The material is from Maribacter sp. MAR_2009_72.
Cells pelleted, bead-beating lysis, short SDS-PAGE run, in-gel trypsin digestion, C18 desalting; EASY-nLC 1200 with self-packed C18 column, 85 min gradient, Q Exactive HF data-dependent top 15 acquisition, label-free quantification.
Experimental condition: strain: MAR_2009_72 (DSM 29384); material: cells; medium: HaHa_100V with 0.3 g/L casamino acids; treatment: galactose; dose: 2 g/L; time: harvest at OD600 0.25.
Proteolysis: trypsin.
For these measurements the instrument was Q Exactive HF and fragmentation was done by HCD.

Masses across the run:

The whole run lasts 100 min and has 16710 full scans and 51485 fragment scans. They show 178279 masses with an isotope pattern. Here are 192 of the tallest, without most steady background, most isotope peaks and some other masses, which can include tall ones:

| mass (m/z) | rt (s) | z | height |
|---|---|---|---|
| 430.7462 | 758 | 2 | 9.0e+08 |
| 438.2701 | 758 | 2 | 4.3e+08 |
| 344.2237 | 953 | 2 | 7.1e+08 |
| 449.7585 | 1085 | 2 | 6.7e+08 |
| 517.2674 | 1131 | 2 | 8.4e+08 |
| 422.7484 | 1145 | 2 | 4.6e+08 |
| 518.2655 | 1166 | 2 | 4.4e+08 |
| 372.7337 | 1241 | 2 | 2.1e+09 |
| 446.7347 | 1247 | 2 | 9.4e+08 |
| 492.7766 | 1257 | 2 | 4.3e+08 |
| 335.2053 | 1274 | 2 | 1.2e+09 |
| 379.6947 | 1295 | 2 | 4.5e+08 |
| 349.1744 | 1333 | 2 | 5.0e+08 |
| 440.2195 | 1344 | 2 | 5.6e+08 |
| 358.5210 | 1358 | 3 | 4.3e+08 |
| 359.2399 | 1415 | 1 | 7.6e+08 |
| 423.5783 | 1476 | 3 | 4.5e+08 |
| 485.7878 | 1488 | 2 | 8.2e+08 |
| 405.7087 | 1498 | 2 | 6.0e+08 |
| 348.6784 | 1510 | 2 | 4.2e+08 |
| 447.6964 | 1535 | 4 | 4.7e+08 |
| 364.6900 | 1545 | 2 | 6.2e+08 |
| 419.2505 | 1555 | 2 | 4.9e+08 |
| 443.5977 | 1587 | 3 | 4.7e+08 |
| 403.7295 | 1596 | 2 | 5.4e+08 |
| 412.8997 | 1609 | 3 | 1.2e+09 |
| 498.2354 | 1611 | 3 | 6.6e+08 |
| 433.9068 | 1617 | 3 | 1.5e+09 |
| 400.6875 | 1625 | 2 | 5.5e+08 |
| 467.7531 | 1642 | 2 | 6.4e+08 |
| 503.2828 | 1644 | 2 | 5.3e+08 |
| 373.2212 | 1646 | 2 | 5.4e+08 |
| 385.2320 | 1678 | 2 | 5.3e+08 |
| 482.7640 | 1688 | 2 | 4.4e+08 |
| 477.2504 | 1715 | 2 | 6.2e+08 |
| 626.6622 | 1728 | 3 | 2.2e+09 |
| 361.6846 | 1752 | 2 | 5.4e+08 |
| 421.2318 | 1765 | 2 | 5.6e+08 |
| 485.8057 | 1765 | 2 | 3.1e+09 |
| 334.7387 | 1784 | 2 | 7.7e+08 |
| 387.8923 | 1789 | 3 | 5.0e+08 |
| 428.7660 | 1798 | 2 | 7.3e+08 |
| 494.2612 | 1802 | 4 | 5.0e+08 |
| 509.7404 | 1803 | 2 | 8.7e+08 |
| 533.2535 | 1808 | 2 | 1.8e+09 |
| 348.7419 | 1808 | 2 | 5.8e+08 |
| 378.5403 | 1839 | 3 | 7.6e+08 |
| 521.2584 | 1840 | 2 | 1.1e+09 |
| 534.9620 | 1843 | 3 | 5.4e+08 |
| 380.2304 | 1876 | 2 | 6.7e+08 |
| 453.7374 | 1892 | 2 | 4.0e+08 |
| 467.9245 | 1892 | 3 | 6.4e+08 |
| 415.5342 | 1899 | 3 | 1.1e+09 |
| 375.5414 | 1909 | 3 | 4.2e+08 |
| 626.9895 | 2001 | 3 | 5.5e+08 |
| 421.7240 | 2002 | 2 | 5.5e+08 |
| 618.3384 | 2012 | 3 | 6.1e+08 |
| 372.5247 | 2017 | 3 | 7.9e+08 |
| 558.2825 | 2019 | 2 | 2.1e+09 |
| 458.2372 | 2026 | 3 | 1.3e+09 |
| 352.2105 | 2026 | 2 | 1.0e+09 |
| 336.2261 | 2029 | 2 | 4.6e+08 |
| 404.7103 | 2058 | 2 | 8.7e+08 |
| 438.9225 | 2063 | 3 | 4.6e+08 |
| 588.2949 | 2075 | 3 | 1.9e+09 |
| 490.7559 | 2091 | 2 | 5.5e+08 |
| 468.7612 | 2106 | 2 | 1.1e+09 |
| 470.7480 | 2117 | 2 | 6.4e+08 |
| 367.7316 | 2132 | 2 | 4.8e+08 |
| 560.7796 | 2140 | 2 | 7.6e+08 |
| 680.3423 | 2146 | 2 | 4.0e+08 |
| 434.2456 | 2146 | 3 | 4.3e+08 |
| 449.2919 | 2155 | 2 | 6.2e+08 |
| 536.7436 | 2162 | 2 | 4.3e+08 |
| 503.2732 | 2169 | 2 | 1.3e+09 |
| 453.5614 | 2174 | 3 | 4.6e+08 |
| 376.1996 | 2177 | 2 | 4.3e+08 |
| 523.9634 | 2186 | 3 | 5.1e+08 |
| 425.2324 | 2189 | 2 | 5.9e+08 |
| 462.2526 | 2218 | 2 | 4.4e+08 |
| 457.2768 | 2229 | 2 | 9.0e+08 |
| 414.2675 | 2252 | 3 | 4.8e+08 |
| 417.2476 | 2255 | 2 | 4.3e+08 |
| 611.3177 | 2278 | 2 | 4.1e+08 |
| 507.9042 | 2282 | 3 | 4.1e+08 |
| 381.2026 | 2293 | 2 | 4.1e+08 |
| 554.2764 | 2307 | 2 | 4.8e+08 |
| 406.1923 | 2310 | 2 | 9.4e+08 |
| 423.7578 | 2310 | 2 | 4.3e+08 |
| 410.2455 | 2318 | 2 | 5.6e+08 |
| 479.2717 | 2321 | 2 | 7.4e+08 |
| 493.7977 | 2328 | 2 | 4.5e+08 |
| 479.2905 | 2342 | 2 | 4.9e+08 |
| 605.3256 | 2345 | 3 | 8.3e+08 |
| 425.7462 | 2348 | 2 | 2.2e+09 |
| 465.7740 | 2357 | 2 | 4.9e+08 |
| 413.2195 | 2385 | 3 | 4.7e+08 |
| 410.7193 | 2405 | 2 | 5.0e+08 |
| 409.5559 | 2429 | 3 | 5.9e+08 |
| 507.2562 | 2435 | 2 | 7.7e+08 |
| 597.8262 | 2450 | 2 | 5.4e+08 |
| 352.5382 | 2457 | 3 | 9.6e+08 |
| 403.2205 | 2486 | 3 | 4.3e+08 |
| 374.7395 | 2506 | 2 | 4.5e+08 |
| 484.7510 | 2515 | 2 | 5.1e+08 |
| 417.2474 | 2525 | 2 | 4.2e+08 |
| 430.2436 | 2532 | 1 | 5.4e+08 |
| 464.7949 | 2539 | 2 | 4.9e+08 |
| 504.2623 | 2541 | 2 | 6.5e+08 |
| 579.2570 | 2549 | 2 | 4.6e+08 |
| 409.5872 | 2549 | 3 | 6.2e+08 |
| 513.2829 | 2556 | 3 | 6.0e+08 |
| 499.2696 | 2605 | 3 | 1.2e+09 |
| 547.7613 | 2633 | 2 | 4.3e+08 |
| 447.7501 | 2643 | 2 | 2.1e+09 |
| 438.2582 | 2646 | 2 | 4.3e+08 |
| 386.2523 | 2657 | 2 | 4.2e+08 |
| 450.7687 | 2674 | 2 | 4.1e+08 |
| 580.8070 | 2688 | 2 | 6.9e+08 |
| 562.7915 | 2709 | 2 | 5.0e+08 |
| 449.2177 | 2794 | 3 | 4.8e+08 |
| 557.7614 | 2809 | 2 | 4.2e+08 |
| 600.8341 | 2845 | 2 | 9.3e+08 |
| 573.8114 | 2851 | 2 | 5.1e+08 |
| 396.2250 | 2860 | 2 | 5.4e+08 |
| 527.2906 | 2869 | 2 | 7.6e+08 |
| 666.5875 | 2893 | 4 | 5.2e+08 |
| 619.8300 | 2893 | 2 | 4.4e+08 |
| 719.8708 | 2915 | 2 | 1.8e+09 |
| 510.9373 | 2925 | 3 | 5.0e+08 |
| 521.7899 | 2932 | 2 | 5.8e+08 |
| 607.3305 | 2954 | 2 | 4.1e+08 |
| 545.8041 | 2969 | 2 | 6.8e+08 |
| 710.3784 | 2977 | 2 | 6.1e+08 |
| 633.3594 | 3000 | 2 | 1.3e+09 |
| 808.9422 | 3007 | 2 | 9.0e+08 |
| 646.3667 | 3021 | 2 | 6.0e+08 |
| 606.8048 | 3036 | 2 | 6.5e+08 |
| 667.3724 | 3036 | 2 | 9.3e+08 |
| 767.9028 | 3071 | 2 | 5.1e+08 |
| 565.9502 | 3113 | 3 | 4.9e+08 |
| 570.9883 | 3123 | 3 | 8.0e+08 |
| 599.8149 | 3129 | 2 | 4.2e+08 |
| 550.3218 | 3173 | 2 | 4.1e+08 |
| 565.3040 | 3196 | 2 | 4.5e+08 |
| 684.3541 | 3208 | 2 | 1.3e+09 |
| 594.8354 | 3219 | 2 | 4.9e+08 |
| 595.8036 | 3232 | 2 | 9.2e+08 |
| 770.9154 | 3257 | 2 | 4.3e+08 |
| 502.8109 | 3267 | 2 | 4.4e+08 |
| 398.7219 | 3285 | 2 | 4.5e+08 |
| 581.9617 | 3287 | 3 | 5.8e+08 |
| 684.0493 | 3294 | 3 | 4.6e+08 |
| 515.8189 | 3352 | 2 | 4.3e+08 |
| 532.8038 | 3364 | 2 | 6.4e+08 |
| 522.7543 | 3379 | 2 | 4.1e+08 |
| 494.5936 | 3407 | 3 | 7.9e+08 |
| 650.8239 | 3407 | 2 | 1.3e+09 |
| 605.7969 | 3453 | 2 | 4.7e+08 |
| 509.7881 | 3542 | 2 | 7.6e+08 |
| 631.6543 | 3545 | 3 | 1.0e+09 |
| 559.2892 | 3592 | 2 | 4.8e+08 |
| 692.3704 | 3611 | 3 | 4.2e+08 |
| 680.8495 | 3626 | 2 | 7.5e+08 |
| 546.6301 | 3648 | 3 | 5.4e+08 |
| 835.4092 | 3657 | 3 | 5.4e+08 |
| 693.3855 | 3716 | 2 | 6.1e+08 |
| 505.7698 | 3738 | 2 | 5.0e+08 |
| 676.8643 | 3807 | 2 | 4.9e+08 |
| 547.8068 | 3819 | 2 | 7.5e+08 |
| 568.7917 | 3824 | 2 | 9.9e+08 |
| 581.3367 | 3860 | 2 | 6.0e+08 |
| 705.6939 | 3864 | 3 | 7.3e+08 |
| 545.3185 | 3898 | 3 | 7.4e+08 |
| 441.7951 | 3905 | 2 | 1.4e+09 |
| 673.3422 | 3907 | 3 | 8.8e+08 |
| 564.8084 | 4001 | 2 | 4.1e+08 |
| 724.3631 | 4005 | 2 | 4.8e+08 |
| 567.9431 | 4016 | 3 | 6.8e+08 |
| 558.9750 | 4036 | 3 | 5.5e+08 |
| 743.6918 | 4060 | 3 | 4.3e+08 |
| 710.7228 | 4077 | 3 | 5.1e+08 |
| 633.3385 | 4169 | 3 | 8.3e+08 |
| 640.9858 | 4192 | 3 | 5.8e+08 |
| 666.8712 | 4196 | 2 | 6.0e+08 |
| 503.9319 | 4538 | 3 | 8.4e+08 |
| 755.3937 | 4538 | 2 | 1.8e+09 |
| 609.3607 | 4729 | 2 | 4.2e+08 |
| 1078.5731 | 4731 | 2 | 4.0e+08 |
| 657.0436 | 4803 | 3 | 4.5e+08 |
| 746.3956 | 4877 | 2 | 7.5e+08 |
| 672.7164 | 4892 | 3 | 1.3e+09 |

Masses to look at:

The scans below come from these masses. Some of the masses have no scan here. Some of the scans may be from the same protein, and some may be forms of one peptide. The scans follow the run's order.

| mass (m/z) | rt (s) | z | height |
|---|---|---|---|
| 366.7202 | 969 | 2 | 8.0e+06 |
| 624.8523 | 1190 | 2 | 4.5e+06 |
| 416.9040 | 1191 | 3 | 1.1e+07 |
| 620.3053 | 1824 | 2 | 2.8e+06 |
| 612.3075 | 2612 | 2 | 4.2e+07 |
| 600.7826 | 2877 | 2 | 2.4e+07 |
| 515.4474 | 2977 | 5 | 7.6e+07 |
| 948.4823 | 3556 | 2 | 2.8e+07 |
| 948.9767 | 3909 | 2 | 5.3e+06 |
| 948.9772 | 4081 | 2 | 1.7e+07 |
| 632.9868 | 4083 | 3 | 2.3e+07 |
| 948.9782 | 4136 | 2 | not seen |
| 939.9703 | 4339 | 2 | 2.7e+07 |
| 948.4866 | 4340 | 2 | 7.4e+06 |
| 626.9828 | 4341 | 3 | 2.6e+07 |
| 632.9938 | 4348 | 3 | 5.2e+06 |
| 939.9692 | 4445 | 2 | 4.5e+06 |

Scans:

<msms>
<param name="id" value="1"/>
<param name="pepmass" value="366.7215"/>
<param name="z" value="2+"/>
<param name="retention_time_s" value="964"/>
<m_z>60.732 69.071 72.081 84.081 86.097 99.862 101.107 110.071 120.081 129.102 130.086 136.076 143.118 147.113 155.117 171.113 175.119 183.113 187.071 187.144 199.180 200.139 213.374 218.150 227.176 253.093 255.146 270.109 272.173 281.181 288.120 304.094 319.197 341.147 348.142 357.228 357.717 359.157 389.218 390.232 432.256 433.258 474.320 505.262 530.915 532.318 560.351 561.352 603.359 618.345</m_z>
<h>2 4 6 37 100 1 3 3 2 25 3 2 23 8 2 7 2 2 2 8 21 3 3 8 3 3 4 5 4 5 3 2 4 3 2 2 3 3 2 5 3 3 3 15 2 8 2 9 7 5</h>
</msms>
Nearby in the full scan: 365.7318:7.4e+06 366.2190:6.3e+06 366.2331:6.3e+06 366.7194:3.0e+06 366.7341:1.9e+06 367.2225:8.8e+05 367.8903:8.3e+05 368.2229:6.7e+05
Assignments:
- imm K-NH3, 84.081
- imm L/I, 86.097
- imm K, 101.107
- y1-H2O, 129.102
- y1-NH3, 130.086
- y1, 147.113
- internal DA, 187.071
- a2, 199.180
- y2-H2O, 200.139
- y2, 218.150
- b2, 227.176
- internal DAT-H2O, 270.109
- internal DAT, 288.120
- y3, 319.197
- internal DATA, 359.157
- y4, 390.232
- y5, 505.262
- y6, 618.345
Peptide: IIDATAK picked at isotope +1 (prob. 99%)
From: Beta-ketoacyl-[acyl-carrier-protein] synthase III (fabH, A0A1H4KR54, Maribacter dokdonensis)

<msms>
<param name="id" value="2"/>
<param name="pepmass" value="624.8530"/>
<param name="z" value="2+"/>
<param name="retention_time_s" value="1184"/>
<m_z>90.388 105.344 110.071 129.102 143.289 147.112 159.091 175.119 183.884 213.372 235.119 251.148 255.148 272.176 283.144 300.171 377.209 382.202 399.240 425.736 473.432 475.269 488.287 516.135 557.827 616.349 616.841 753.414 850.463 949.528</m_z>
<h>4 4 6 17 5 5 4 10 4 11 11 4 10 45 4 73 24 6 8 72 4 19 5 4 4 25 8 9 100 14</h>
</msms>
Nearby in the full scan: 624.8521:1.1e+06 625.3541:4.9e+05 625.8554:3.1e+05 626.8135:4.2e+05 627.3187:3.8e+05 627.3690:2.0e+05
Assignments:
- imm H, 110.071
- imm W, 159.091
- y1, 175.119
- internal PH, 235.119
- a2, 272.176
- b2, 300.171
- y6(2+), 377.209
- b3, 399.240
- y7(2+), 425.736
- y8(2+), 475.269
- y4, 488.287
- y5, 616.349
- y6, 753.414
- y7, 850.463
- y8, 949.528
Peptide: WLVPHQANKR (prob. 99%)
From: Beta-ketoacyl-[acyl-carrier-protein] synthase III (fabH, A0A1H4KR54, Maribacter dokdonensis)

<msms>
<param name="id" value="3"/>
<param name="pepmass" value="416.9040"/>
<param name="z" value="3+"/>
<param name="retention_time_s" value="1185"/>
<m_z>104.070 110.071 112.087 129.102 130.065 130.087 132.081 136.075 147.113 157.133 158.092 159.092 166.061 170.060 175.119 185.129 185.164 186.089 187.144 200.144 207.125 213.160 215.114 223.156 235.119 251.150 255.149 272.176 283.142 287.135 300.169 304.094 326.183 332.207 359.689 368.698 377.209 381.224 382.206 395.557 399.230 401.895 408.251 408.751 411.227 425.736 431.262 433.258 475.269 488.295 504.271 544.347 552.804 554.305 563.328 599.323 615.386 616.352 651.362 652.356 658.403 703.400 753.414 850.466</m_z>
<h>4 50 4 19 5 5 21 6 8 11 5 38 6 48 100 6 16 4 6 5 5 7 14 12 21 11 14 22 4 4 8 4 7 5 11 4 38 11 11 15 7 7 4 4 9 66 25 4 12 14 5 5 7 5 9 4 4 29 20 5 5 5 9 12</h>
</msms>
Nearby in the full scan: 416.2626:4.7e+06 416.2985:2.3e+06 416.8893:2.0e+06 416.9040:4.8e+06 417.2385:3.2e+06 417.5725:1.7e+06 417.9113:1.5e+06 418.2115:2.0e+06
The same neutral mass as scan 2, at another charge and at about the same time. Recurring here: that scan's y1, y4, y5, y6, y6(2+), y7, y7(2+) and y8(2+).
Assignments:
- imm H, 110.071
- imm R-NH3, 112.087
- y1-NH3, 158.092
- imm W, 159.092
- y1, 175.119
- internal LV-CO, 185.164
- internal AN, 186.089
- internal PH-CO, 207.125
- internal LV, 213.160
- internal PH, 235.119
- a2, 272.176
- b2, 300.169
- y6-NH3(2+), 368.698
- y6(2+), 377.209
- b3-H2O, 381.224
- prec-NH3(3+), 411.227
- y7(2+), 425.736
- y8(2+), 475.269
- y4, 488.295
- y5-NH3, 599.323
- y5, 616.352
- y6, 753.414
- y7, 850.466
Peptide: WLVPHQANKR (prob. 99%)
From: Beta-ketoacyl-[acyl-carrier-protein] synthase III (fabH, A0A1H4KR54, Maribacter dokdonensis)

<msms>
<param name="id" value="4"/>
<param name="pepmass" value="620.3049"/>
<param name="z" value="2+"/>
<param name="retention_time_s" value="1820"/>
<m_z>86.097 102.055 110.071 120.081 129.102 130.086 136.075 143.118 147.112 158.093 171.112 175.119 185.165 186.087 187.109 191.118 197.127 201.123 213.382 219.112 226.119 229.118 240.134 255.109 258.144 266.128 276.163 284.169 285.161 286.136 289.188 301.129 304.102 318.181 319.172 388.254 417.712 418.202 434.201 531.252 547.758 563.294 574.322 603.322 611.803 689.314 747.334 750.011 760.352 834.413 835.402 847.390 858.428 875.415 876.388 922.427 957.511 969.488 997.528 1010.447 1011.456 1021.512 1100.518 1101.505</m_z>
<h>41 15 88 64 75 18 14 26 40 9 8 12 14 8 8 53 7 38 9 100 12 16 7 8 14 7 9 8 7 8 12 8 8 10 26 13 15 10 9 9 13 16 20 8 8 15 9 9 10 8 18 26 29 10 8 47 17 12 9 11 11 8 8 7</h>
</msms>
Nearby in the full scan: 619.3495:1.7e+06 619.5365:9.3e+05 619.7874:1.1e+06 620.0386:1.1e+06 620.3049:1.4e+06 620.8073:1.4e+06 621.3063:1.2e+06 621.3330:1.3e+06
Assignments:
- imm F, 120.081
- y1-H2O, 129.102
- y1-NH3, 130.086
- y1, 147.112
- a2, 191.118
- y2-NH3, 201.123
- b2, 219.112
- internal AVS-H2O, 240.134
- internal AVS, 258.144
- y3, 289.188
- b3, 318.181
- y4, 388.254
- y8(2+), 418.202
- y6, 574.322
- y8, 835.402
- y9-CH4SO, 858.428
- y9, 922.427
- y10, 1021.512
Peptide: FAVSNM(+15.99)ADVAAK (prob. 99%)
From: Beta-ketoacyl-[acyl-carrier-protein] synthase III (fabH, A0A1H4KR54, Maribacter dokdonensis)

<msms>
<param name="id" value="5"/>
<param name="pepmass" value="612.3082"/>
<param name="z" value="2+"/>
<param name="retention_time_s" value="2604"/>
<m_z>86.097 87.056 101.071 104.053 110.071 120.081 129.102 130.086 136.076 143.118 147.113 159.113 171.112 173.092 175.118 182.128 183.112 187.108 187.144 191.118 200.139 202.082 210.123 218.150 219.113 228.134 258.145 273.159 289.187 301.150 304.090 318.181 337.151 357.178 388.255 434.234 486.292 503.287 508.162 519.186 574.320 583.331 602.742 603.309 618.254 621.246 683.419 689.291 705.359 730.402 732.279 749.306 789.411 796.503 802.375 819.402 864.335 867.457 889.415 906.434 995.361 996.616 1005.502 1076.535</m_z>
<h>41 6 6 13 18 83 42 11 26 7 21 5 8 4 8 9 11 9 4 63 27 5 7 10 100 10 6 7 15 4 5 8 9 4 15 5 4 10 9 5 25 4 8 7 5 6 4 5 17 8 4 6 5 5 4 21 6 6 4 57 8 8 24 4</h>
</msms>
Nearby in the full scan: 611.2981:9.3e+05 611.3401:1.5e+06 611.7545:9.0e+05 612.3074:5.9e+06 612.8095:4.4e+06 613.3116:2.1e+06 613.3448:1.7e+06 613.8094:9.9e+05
Relative to scan 4, the neutral mass is about 15.99 Da lighter. Shared peaks include scan 4's b2, b3, y1, y3, y4 and y6. Shifted by that mass: scan 4's y8 to 819.402, y9 to 906.434, y10 to 1005.502.
Assignments:
- imm N, 87.056
- imm M, 104.053
- imm F, 120.081
- y1-H2O, 129.102
- y1-NH3, 130.086
- internal AV-CO, 143.118
- y1, 147.113
- internal VS-CO, 159.113
- internal AV, 171.112
- internal VS, 187.108
- a2, 191.118
- y2-H2O, 200.139
- internal SN, 202.082
- y2, 218.150
- b2, 219.113
- internal AVS, 258.145
- y3, 289.187
- internal VSN, 301.150
- b3, 318.181
- internal ADVA, 357.178
- y4, 388.255
- y5, 503.287
- y6, 574.320
- y7, 705.359
- y8-NH3, 802.375
- y8, 819.402
- y9-NH3, 889.415
- y9, 906.434
- y10, 1005.502
- y11, 1076.535
Peptide: FAVSNMADVAAK (prob. 99%)
From: Beta-ketoacyl-[acyl-carrier-protein] synthase III (fabH, A0A1H4KR54, Maribacter dokdonensis)

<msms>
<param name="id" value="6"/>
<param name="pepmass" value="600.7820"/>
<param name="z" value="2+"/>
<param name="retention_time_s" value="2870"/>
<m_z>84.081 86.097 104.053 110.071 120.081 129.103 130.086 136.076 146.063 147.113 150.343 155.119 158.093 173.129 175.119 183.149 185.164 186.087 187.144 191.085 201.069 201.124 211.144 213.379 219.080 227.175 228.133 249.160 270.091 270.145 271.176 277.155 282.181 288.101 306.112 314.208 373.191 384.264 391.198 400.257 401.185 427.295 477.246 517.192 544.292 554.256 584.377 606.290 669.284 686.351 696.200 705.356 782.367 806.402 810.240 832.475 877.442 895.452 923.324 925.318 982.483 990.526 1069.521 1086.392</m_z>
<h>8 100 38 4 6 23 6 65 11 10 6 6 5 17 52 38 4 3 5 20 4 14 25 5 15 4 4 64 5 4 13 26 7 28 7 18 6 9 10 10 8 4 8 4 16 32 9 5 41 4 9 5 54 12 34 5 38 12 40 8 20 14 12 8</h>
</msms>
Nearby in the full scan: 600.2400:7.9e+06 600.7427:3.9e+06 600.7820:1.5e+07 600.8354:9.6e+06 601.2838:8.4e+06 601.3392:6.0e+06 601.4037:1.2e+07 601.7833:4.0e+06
Assignments:
- imm L/I, 86.097
- imm M, 104.053
- imm Y, 136.076
- y1-NH3, 158.093
- internal SI-CO, 173.129
- y1, 175.119
- a2, 191.085
- b2-H2O, 201.069
- internal SI, 201.124
- b2, 219.080
- internal II, 227.175
- b3-H2O, 288.101
- b3, 306.112
- internal SII, 314.208
- y3, 391.198
- b4-H2O, 401.185
- y4, 554.256
- y5, 669.284
- y6, 782.367
- y7-H2O, 877.442
- y7, 895.452
- y8, 982.483
- y9, 1069.521
Peptide: MSSIIDYTDR (prob. 99%)
From: Beta-ketoacyl-[acyl-carrier-protein] synthase III (fabH, A0A1H4KR54, Maribacter dokdonensis)
Apparently also in the isolation window: IPIATVESGWK (2+), giving y1 147.113, b2 211.144, y4 477.246, y5 606.290, y6 705.356, y7 806.402, y9 990.526

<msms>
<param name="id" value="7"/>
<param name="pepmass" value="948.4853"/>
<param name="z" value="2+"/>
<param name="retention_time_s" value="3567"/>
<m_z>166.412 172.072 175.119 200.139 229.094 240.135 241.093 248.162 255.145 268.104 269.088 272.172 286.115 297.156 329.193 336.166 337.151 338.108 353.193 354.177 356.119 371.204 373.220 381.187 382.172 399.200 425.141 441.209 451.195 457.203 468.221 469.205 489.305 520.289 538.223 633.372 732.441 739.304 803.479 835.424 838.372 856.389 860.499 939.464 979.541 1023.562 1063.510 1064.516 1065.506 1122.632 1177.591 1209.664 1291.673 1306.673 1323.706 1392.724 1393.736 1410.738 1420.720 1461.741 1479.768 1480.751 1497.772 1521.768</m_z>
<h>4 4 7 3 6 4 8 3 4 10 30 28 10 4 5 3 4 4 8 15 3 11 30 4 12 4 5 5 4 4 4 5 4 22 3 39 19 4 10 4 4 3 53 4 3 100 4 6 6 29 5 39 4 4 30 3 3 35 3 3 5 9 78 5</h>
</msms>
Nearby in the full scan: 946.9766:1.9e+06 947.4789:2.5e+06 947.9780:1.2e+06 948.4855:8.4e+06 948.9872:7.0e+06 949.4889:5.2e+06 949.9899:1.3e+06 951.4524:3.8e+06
Assignments:
- b2, 172.072
- y1, 175.119
- b3, 229.094
- y2-NH3, 255.145
- b4-H2O, 268.104
- b4-NH3, 269.088
- y2, 272.172
- b4, 286.115
- a5, 371.204
- y3, 373.220
- b5-H2O, 381.187
- b5-NH3, 382.172
- b5, 399.200
- b6-H2O, 468.221
- b6-NH3, 469.205
- y4, 520.289
- y5, 633.372
- y6, 732.441
- y7, 803.479
- y8, 860.499
- y9, 1023.562
- y10, 1122.632
- y11, 1209.664
- y12-NH3, 1306.673
- y12, 1323.706
- y13-H2O, 1392.724
- y13-H2O M+1, 1393.736
- y13, 1410.738
- y14-H2O, 1479.768
- y14-NH3, 1480.751
- y14, 1497.772
Peptide: GNGGISSNSVYGAVLFTPR (prob. 98%)

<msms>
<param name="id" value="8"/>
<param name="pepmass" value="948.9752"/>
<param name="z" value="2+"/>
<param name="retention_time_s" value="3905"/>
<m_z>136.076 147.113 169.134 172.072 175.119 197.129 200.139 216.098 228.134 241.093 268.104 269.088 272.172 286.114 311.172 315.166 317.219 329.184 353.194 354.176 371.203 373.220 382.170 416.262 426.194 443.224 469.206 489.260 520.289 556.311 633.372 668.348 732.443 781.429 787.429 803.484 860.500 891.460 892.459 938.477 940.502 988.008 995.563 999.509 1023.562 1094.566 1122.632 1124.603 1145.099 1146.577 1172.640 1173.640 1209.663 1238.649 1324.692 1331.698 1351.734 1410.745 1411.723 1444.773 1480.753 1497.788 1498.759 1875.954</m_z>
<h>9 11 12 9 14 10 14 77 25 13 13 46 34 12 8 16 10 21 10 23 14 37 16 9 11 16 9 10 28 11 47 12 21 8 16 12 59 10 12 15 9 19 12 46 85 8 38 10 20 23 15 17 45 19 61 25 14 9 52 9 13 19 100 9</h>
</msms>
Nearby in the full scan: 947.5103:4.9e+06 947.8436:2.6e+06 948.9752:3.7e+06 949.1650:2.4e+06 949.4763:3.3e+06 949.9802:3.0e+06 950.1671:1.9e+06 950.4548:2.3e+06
Relative to scan 7, this peptide measures about 0.98 Da heavier. Shared peaks include that scan's y4, y5, y6, y7, y8, y9, y10 and y11. Moved by the same mass: that scan's y12 to 1324.692, y13 to 1411.723, y14 to 1498.759.
Assignments:
- imm Y, 136.076
- b2, 172.072
- y1, 175.119
- internal GGI, 228.134
- b4-H2O, 268.104
- b4-NH3, 269.088
- y2, 272.172
- b4, 286.114
- internal GGIS, 315.166
- y3, 373.220
- b5-NH3, 382.170
- b6-NH3, 469.206
- y4, 520.289
- y5, 633.372
- y6, 732.443
- y7, 803.484
- y8, 860.500
- y9, 1023.562
- y10, 1122.632
- y11, 1209.663
- y12, 1324.692
- y13, 1411.723
- y14-H2O, 1480.753
- y14, 1498.759
Peptide: GNGGISSN(+0.98)SVYGAVLFTPR (prob. 98%)

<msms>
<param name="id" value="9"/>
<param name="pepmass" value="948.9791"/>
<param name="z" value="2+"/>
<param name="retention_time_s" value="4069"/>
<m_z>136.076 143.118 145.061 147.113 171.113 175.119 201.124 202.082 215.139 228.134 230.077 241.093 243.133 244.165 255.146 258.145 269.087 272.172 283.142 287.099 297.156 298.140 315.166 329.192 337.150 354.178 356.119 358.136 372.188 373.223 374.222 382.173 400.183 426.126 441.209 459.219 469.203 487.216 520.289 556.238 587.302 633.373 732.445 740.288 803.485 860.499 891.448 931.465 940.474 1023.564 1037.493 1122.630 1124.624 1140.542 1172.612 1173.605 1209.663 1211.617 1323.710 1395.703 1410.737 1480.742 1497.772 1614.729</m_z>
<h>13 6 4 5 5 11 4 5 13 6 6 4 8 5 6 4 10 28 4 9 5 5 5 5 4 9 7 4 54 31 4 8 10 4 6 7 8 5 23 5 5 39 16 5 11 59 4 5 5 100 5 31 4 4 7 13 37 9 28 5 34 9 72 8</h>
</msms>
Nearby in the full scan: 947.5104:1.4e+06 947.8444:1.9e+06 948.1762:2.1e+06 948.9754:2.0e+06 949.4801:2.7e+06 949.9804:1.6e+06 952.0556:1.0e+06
Same precursor as scan 8, but 3 min later. A modification may sit on another residue here, which would move the fragments between the two sites. The peaks in common include scan 8's y4, y5, y6, y7, y8, y9, y10 and y11.
Assignments:
- imm Y, 136.076
- internal GI-CO, 143.118
- a2, 145.061
- internal GI, 171.113
- y1, 175.119
- internal IS, 201.124
- a3, 202.082
- internal GGI, 228.134
- b3, 230.077
- y2-NH3, 255.146
- internal GIS, 258.145
- b4-H2O, 269.087
- y2, 272.172
- b4, 287.099
- internal GGIS, 315.166
- a5, 372.188
- y3, 373.223
- b5-H2O, 382.173
- b5, 400.183
- a6, 459.219
- b6-H2O, 469.203
- b6, 487.216
- y4, 520.289
- b7-H2O, 556.238
- y5, 633.373
- y6, 732.445
- y7, 803.485
- y8, 860.499
- prec-NH3(2+), 940.474
- y9, 1023.564
- y10, 1122.630
- y11, 1209.663
- y12, 1323.710
- y13, 1410.737
- y14-NH3, 1480.742
- y14, 1497.772
Peptide: GN(+0.98)GGISSNSVYGAVLFTPR (prob. 95%)

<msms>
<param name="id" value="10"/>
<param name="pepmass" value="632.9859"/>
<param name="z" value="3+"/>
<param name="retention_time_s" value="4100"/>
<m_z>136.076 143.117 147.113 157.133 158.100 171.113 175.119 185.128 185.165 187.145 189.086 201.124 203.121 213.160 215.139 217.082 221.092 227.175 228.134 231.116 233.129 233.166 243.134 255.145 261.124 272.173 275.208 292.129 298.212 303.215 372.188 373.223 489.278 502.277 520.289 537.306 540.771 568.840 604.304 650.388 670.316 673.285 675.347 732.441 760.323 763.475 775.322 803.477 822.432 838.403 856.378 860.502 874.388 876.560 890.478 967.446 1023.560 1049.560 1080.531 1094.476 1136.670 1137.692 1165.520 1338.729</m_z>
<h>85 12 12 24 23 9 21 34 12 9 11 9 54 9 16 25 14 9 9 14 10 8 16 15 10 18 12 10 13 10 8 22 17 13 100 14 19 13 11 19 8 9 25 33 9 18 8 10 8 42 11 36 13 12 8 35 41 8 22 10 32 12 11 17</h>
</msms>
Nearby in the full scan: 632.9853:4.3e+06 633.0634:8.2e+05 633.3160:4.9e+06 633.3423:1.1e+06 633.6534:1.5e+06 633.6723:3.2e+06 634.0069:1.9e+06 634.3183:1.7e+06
The same neutral mass as scan 8, at another charge, but 3 min later. A modification may sit on another residue here, which would move the fragments between the two sites. The peaks in common include scan 8's y1, y2, y3, y4, y6, y7, y8 and y9.
Assignments:
- imm Y, 136.076
- y1, 175.119
- internal GGI, 228.134
- y2-NH3, 255.145
- y2, 272.173
- internal YGA, 292.129
- y3, 373.223
- y4-H2O, 502.277
- y4, 520.289
- y6, 732.441
- b9, 775.322
- y7, 803.477
- b10-H2O, 856.378
- y8, 860.502
- b10, 874.388
- y9, 1023.560
- b12, 1094.476
- b13, 1165.520
Peptide: GN(+0.98)GGISSNSVYGAVLFTPR (prob. 80%) / GNGGISSN(+0.98)SVYGAVLFTPR (prob. 10%)
The doubt is over which residue is modified.

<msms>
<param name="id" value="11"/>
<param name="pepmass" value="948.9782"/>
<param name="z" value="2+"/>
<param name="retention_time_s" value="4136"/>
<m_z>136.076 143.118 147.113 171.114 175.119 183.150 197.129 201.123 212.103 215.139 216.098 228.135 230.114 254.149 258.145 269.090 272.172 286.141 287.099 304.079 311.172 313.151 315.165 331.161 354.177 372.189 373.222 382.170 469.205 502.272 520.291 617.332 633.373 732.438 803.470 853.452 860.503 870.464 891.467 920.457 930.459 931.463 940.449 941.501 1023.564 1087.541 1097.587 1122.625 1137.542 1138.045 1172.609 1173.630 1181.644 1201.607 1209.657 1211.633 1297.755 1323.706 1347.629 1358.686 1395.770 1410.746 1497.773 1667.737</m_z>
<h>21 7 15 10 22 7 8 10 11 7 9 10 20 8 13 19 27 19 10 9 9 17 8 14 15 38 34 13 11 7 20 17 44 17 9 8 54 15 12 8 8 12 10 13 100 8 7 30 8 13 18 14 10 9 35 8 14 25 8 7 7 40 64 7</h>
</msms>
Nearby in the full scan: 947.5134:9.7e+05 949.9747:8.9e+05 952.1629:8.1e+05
Same precursor as scan 9. The peaks in common include scan 9's y7, y8, y9, y10, y11, y12, y13 and y14.
Assignments:
- imm Y, 136.076
- internal GI-CO, 143.118
- internal GI, 171.114
- y1, 175.119
- internal IS, 201.123
- internal GGI, 228.135
- internal GIS, 258.145
- b4-H2O, 269.090
- y2, 272.172
- b4, 287.099
- internal GGIS, 315.165
- y3, 373.222
- b5-H2O, 382.170
- b6-H2O, 469.205
- y4-H2O, 502.272
- y4, 520.291
- y5, 633.373
- y6, 732.438
- y7, 803.470
- y8, 860.503
- y18(2+), 920.457
- prec-NH3(2+), 940.449
- y9, 1023.564
- y10, 1122.625
- y11, 1209.657
- y12, 1323.706
- y13, 1410.746
- y14, 1497.773
Peptide: GN(+0.98)GGISSNSVYGAVLFTPR (prob. 95%)

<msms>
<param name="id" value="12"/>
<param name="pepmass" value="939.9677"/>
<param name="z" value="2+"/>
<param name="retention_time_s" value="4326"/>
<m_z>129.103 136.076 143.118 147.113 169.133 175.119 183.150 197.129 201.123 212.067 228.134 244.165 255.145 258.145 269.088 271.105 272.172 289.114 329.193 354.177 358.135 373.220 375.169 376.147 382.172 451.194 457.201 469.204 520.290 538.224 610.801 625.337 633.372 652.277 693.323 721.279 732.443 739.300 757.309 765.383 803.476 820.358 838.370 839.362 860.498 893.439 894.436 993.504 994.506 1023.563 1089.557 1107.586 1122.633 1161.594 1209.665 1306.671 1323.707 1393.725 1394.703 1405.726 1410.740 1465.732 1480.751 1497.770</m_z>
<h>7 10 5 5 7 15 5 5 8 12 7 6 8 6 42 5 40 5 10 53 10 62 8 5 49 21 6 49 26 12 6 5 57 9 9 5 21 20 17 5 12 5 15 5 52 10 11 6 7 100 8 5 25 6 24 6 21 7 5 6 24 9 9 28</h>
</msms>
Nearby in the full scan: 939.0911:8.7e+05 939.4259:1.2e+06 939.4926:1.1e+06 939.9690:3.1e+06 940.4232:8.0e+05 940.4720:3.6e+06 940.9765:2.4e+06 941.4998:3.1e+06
Against scan 7, this peptide measures about 17.04 Da lighter. Shared peaks include scan 7's y7, y8, y9, y10, y11, y12, y13 and y14. Moved by the same mass: scan 7's b4 to 269.088, b5 to 382.172.
Assignments:
- imm Y, 136.076
- y1, 175.119
- internal IS, 201.123
- b3, 212.067
- internal GGI, 228.134
- y2-NH3, 255.145
- internal GIS, 258.145
- b4, 269.088
- internal SSN-H2O, 271.105
- y2, 272.172
- internal SSN, 289.114
- a5, 354.177
- y3, 373.220
- internal SSNS, 376.147
- b5, 382.172
- b6-H2O, 451.194
- b6, 469.204
- y4, 520.290
- b7-H2O, 538.224
- y5, 633.372
- y6, 732.443
- b9-H2O, 739.300
- b9, 757.309
- y7, 803.476
- b10-H2O, 838.370
- b10-NH3, 839.362
- y8, 860.498
- y9, 1023.563
- y10, 1122.633
- y11, 1209.665
- y12-NH3, 1306.671
- y12, 1323.707
- y13, 1410.740
- y14-NH3, 1480.751
- y14, 1497.770
Peptide: GN(-17.03)GGISSNSVYGAVLFTPR (prob. 70%)

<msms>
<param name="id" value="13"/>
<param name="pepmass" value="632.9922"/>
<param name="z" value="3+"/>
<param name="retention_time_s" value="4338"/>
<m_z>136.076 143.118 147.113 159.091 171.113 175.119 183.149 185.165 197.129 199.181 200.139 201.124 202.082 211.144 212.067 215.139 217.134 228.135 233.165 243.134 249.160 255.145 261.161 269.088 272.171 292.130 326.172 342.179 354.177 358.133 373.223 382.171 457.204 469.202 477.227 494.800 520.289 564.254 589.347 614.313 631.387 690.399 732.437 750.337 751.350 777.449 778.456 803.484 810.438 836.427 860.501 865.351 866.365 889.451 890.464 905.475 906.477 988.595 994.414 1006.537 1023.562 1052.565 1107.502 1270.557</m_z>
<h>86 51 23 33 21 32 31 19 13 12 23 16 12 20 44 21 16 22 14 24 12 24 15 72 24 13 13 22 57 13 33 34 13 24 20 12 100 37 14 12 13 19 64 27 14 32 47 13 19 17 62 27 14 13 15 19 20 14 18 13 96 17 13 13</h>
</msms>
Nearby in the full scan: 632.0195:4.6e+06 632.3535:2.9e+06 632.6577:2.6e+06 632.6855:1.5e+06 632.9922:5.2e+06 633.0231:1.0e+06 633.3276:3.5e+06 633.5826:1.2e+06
The same neutral mass as scan 9, in a different charge state, but 4 min later. Shared peaks include that scan's y1, y2, y3, y4, y6, y7, y8 and y9.
Assignments:
- imm Y, 136.076
- internal GI-CO, 143.118
- internal GI, 171.113
- y1, 175.119
- internal IS, 201.124
- a3, 202.082
- b3-H2O, 212.067
- internal GGI, 228.135
- internal LF-CO, 233.165
- y2-NH3, 255.145
- internal LF, 261.161
- b4-H2O, 269.088
- y2, 272.171
- internal YGA, 292.130
- y3, 373.223
- b5-H2O, 382.171
- b6-H2O, 469.202
- y4, 520.289
- y6, 732.437
- y7, 803.484
- y8, 860.501
- y9-NH3, 1006.537
- y9, 1023.562
Peptide: GN(+0.98)GGISSNSVYGAVLFTPR (prob. 60%) / GNGGISSNSVYGAVLFTPR picked at isotope +1 (prob. 30%)
The extra dalton could be deamidation or an isotope peak.

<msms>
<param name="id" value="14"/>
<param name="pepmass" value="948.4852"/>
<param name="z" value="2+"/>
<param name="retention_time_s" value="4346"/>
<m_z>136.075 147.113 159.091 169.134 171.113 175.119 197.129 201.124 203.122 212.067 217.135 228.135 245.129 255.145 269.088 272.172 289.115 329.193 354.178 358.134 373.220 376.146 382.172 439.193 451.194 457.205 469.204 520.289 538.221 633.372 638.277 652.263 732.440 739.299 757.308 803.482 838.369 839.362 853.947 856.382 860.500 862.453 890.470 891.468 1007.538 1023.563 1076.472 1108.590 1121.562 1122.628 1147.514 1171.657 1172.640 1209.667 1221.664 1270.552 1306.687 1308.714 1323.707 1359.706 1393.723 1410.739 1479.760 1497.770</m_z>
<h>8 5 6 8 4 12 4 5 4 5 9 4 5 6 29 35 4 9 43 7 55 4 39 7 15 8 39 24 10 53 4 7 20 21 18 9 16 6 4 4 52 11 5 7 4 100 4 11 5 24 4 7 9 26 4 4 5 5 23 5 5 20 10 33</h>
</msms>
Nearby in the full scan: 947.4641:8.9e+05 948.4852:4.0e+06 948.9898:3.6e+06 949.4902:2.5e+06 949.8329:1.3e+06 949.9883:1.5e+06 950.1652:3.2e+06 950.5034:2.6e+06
Same precursor as scan 7, but 13 min later. Recurring here: that scan's y7, y8, y9, y10, y11, y12, y13 and y14.
Assignments:
- imm Y, 136.075
- internal GI, 171.113
- y1, 175.119
- internal IS, 201.124
- b3-NH3, 212.067
- internal GGI, 228.135
- y2-NH3, 255.145
- b4-NH3, 269.088
- y2, 272.172
- internal SSN, 289.115
- y3, 373.220
- internal SSNS, 376.146
- b5-NH3, 382.172
- b6-NH3, 469.204
- y4, 520.289
- y5, 633.372
- y6, 732.440
- b9-NH3, 757.308
- y7, 803.482
- y17-H2O(2+), 853.947
- b10-NH3, 856.382
- y8, 860.500
- y9, 1023.563
- b12-NH3, 1076.472
- y10, 1122.628
- y11, 1209.667
- y12-NH3, 1306.687
- y12, 1323.707
- y13-NH3, 1393.723
- y13, 1410.739
- y14-H2O, 1479.760
- y14, 1497.770
Peptide: GNGGISSNSVYGAVLFTPR (prob. 90%) / NGGGISSNSVYGAVLFTPR (prob. 5%)
Two adjacent residues could be the other way round.

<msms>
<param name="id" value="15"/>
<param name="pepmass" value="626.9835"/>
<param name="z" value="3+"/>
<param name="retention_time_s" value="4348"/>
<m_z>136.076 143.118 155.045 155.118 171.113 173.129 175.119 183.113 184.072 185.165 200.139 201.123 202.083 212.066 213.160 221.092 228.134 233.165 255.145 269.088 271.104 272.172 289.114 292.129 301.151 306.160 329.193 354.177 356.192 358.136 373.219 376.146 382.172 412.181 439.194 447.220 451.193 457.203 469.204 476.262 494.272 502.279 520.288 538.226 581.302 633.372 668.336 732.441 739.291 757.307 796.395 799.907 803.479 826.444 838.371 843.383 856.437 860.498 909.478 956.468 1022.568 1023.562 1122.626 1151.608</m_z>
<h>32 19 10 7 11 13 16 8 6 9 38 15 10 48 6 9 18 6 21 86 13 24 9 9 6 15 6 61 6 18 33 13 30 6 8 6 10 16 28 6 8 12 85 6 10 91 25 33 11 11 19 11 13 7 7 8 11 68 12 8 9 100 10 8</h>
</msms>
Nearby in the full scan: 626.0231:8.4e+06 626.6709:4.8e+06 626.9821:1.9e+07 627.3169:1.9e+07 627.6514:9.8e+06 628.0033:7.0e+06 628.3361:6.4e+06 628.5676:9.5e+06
Against scan 14, this peptide measures about 17.03 Da lighter. Shared peaks include that scan's y3, y4, y5, y6, y7, y8, y9 and y10.
Assignments:
- imm Y, 136.076
- internal GI-CO, 143.118
- b2, 155.045
- internal GI, 171.113
- internal IS-CO, 173.129
- y1, 175.119
- internal IS-H2O, 183.113
- a3, 184.072
- internal VL-CO, 185.165
- internal IS, 201.123
- internal SN, 202.083
- b3, 212.066
- internal VL, 213.160
- internal YG, 221.092
- internal GGI, 228.134
- y2-NH3, 255.145
- b4, 269.088
- internal SSN-H2O, 271.104
- y2, 272.172
- internal SSN, 289.114
- internal YGA, 292.129
- internal NSV, 301.151
- a5, 354.177
- y3-NH3, 356.192
- y3, 373.219
- internal SSNS, 376.146
- b5, 382.172
- b6-H2O, 451.193
- b6, 469.204
- y4-H2O, 502.279
- y4, 520.288
- b7-H2O, 538.226
- y5, 633.372
- y6, 732.441
- b9, 757.307
- y7, 803.479
- b10-H2O, 838.371
- y8, 860.498
- y9, 1023.562
- y10, 1122.626
Peptide: GN(-17.03)GGISSNSVYGAVLFTPR (prob. 70%)

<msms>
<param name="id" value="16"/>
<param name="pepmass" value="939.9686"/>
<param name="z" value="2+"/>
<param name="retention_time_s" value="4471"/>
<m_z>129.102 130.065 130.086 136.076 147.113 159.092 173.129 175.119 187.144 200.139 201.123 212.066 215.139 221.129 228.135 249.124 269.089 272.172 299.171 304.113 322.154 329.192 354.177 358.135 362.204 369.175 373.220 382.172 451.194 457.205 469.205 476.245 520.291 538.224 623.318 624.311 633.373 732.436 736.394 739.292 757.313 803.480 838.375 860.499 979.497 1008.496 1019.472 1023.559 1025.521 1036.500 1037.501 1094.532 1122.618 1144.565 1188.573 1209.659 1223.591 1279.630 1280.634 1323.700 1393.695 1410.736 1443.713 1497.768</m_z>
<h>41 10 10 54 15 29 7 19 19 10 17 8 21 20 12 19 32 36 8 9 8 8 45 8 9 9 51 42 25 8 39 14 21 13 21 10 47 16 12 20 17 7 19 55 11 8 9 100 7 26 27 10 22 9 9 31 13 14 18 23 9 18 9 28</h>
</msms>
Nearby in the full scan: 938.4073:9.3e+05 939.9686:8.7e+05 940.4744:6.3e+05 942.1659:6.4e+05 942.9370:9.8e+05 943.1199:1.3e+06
Against scan 14, this peptide measures about 17.03 Da lighter. Recurring here: scan 14's y7, y8, y9, y10, y11, y12, y13 and y14.
Assignments:
- imm Y, 136.076
- internal IS-CO, 173.129
- y1, 175.119
- internal IS, 201.123
- b3, 212.066
- internal FT-CO, 221.129
- internal GGI, 228.135
- internal FT, 249.124
- b4, 269.089
- y2, 272.172
- a5, 354.177
- y3, 373.220
- b5, 382.172
- b6-H2O, 451.194
- b6, 469.205
- y4, 520.291
- b7-H2O, 538.224
- y5, 633.373
- y6, 732.436
- b9-H2O, 739.292
- b9, 757.313
- y7, 803.480
- b10-H2O, 838.375
- y8, 860.499
- y9, 1023.559
- y10, 1122.618
- y11, 1209.659
- y12, 1323.700
- y13-NH3, 1393.695
- y13, 1410.736
- y14, 1497.768
Peptide: GN(-17.03)GGISSNSVYGAVLFTPR (prob. 70%)

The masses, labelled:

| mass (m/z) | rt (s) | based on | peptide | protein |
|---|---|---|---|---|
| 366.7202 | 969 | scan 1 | IIDATAK picked at isotope +1 | fabH |
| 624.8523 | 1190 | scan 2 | WLVPHQANKR | fabH |
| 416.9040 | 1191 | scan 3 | WLVPHQANKR | fabH |
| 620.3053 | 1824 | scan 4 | FAVSNM(+15.99)ADVAAK | fabH |
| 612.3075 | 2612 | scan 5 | FAVSNMADVAAK | fabH |
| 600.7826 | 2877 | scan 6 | MSSIIDYTDR | fabH |
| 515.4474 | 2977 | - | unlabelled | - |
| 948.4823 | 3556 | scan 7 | GNGGISSNSVYGAVLFTPR | - |
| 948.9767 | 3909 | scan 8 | GNGGISSN(+0.98)SVYGAVLFTPR | - |
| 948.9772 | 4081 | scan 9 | GN(+0.98)GGISSNSVYGAVLFTPR | - |
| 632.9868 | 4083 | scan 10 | GN(+0.98)GGISSNSVYGAVLFTPR (site uncertain) | - |
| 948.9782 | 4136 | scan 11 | GN(+0.98)GGISSNSVYGAVLFTPR | - |
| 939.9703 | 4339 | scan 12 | GN(-17.03)GGISSNSVYGAVLFTPR (uncertain) | - |
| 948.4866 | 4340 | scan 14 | GNGGISSNSVYGAVLFTPR | - |
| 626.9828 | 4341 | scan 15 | GN(-17.03)GGISSNSVYGAVLFTPR (uncertain) | - |
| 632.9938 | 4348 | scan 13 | GN(+0.98)GGISSNSVYGAVLFTPR (uncertain) | - |
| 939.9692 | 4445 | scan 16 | GN(-17.03)GGISSNSVYGAVLFTPR (uncertain) | - |

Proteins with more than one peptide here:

- Scans 1, 2, 3, 4, 5 and 6: 4 peptides of Beta-ketoacyl-[acyl-carrier-protein] synthase III (fabH, A0A1H4KR54, Maribacter dokdonensis). These scans cover residues 147-156, 228-239 and 253-269 of its 331 residues.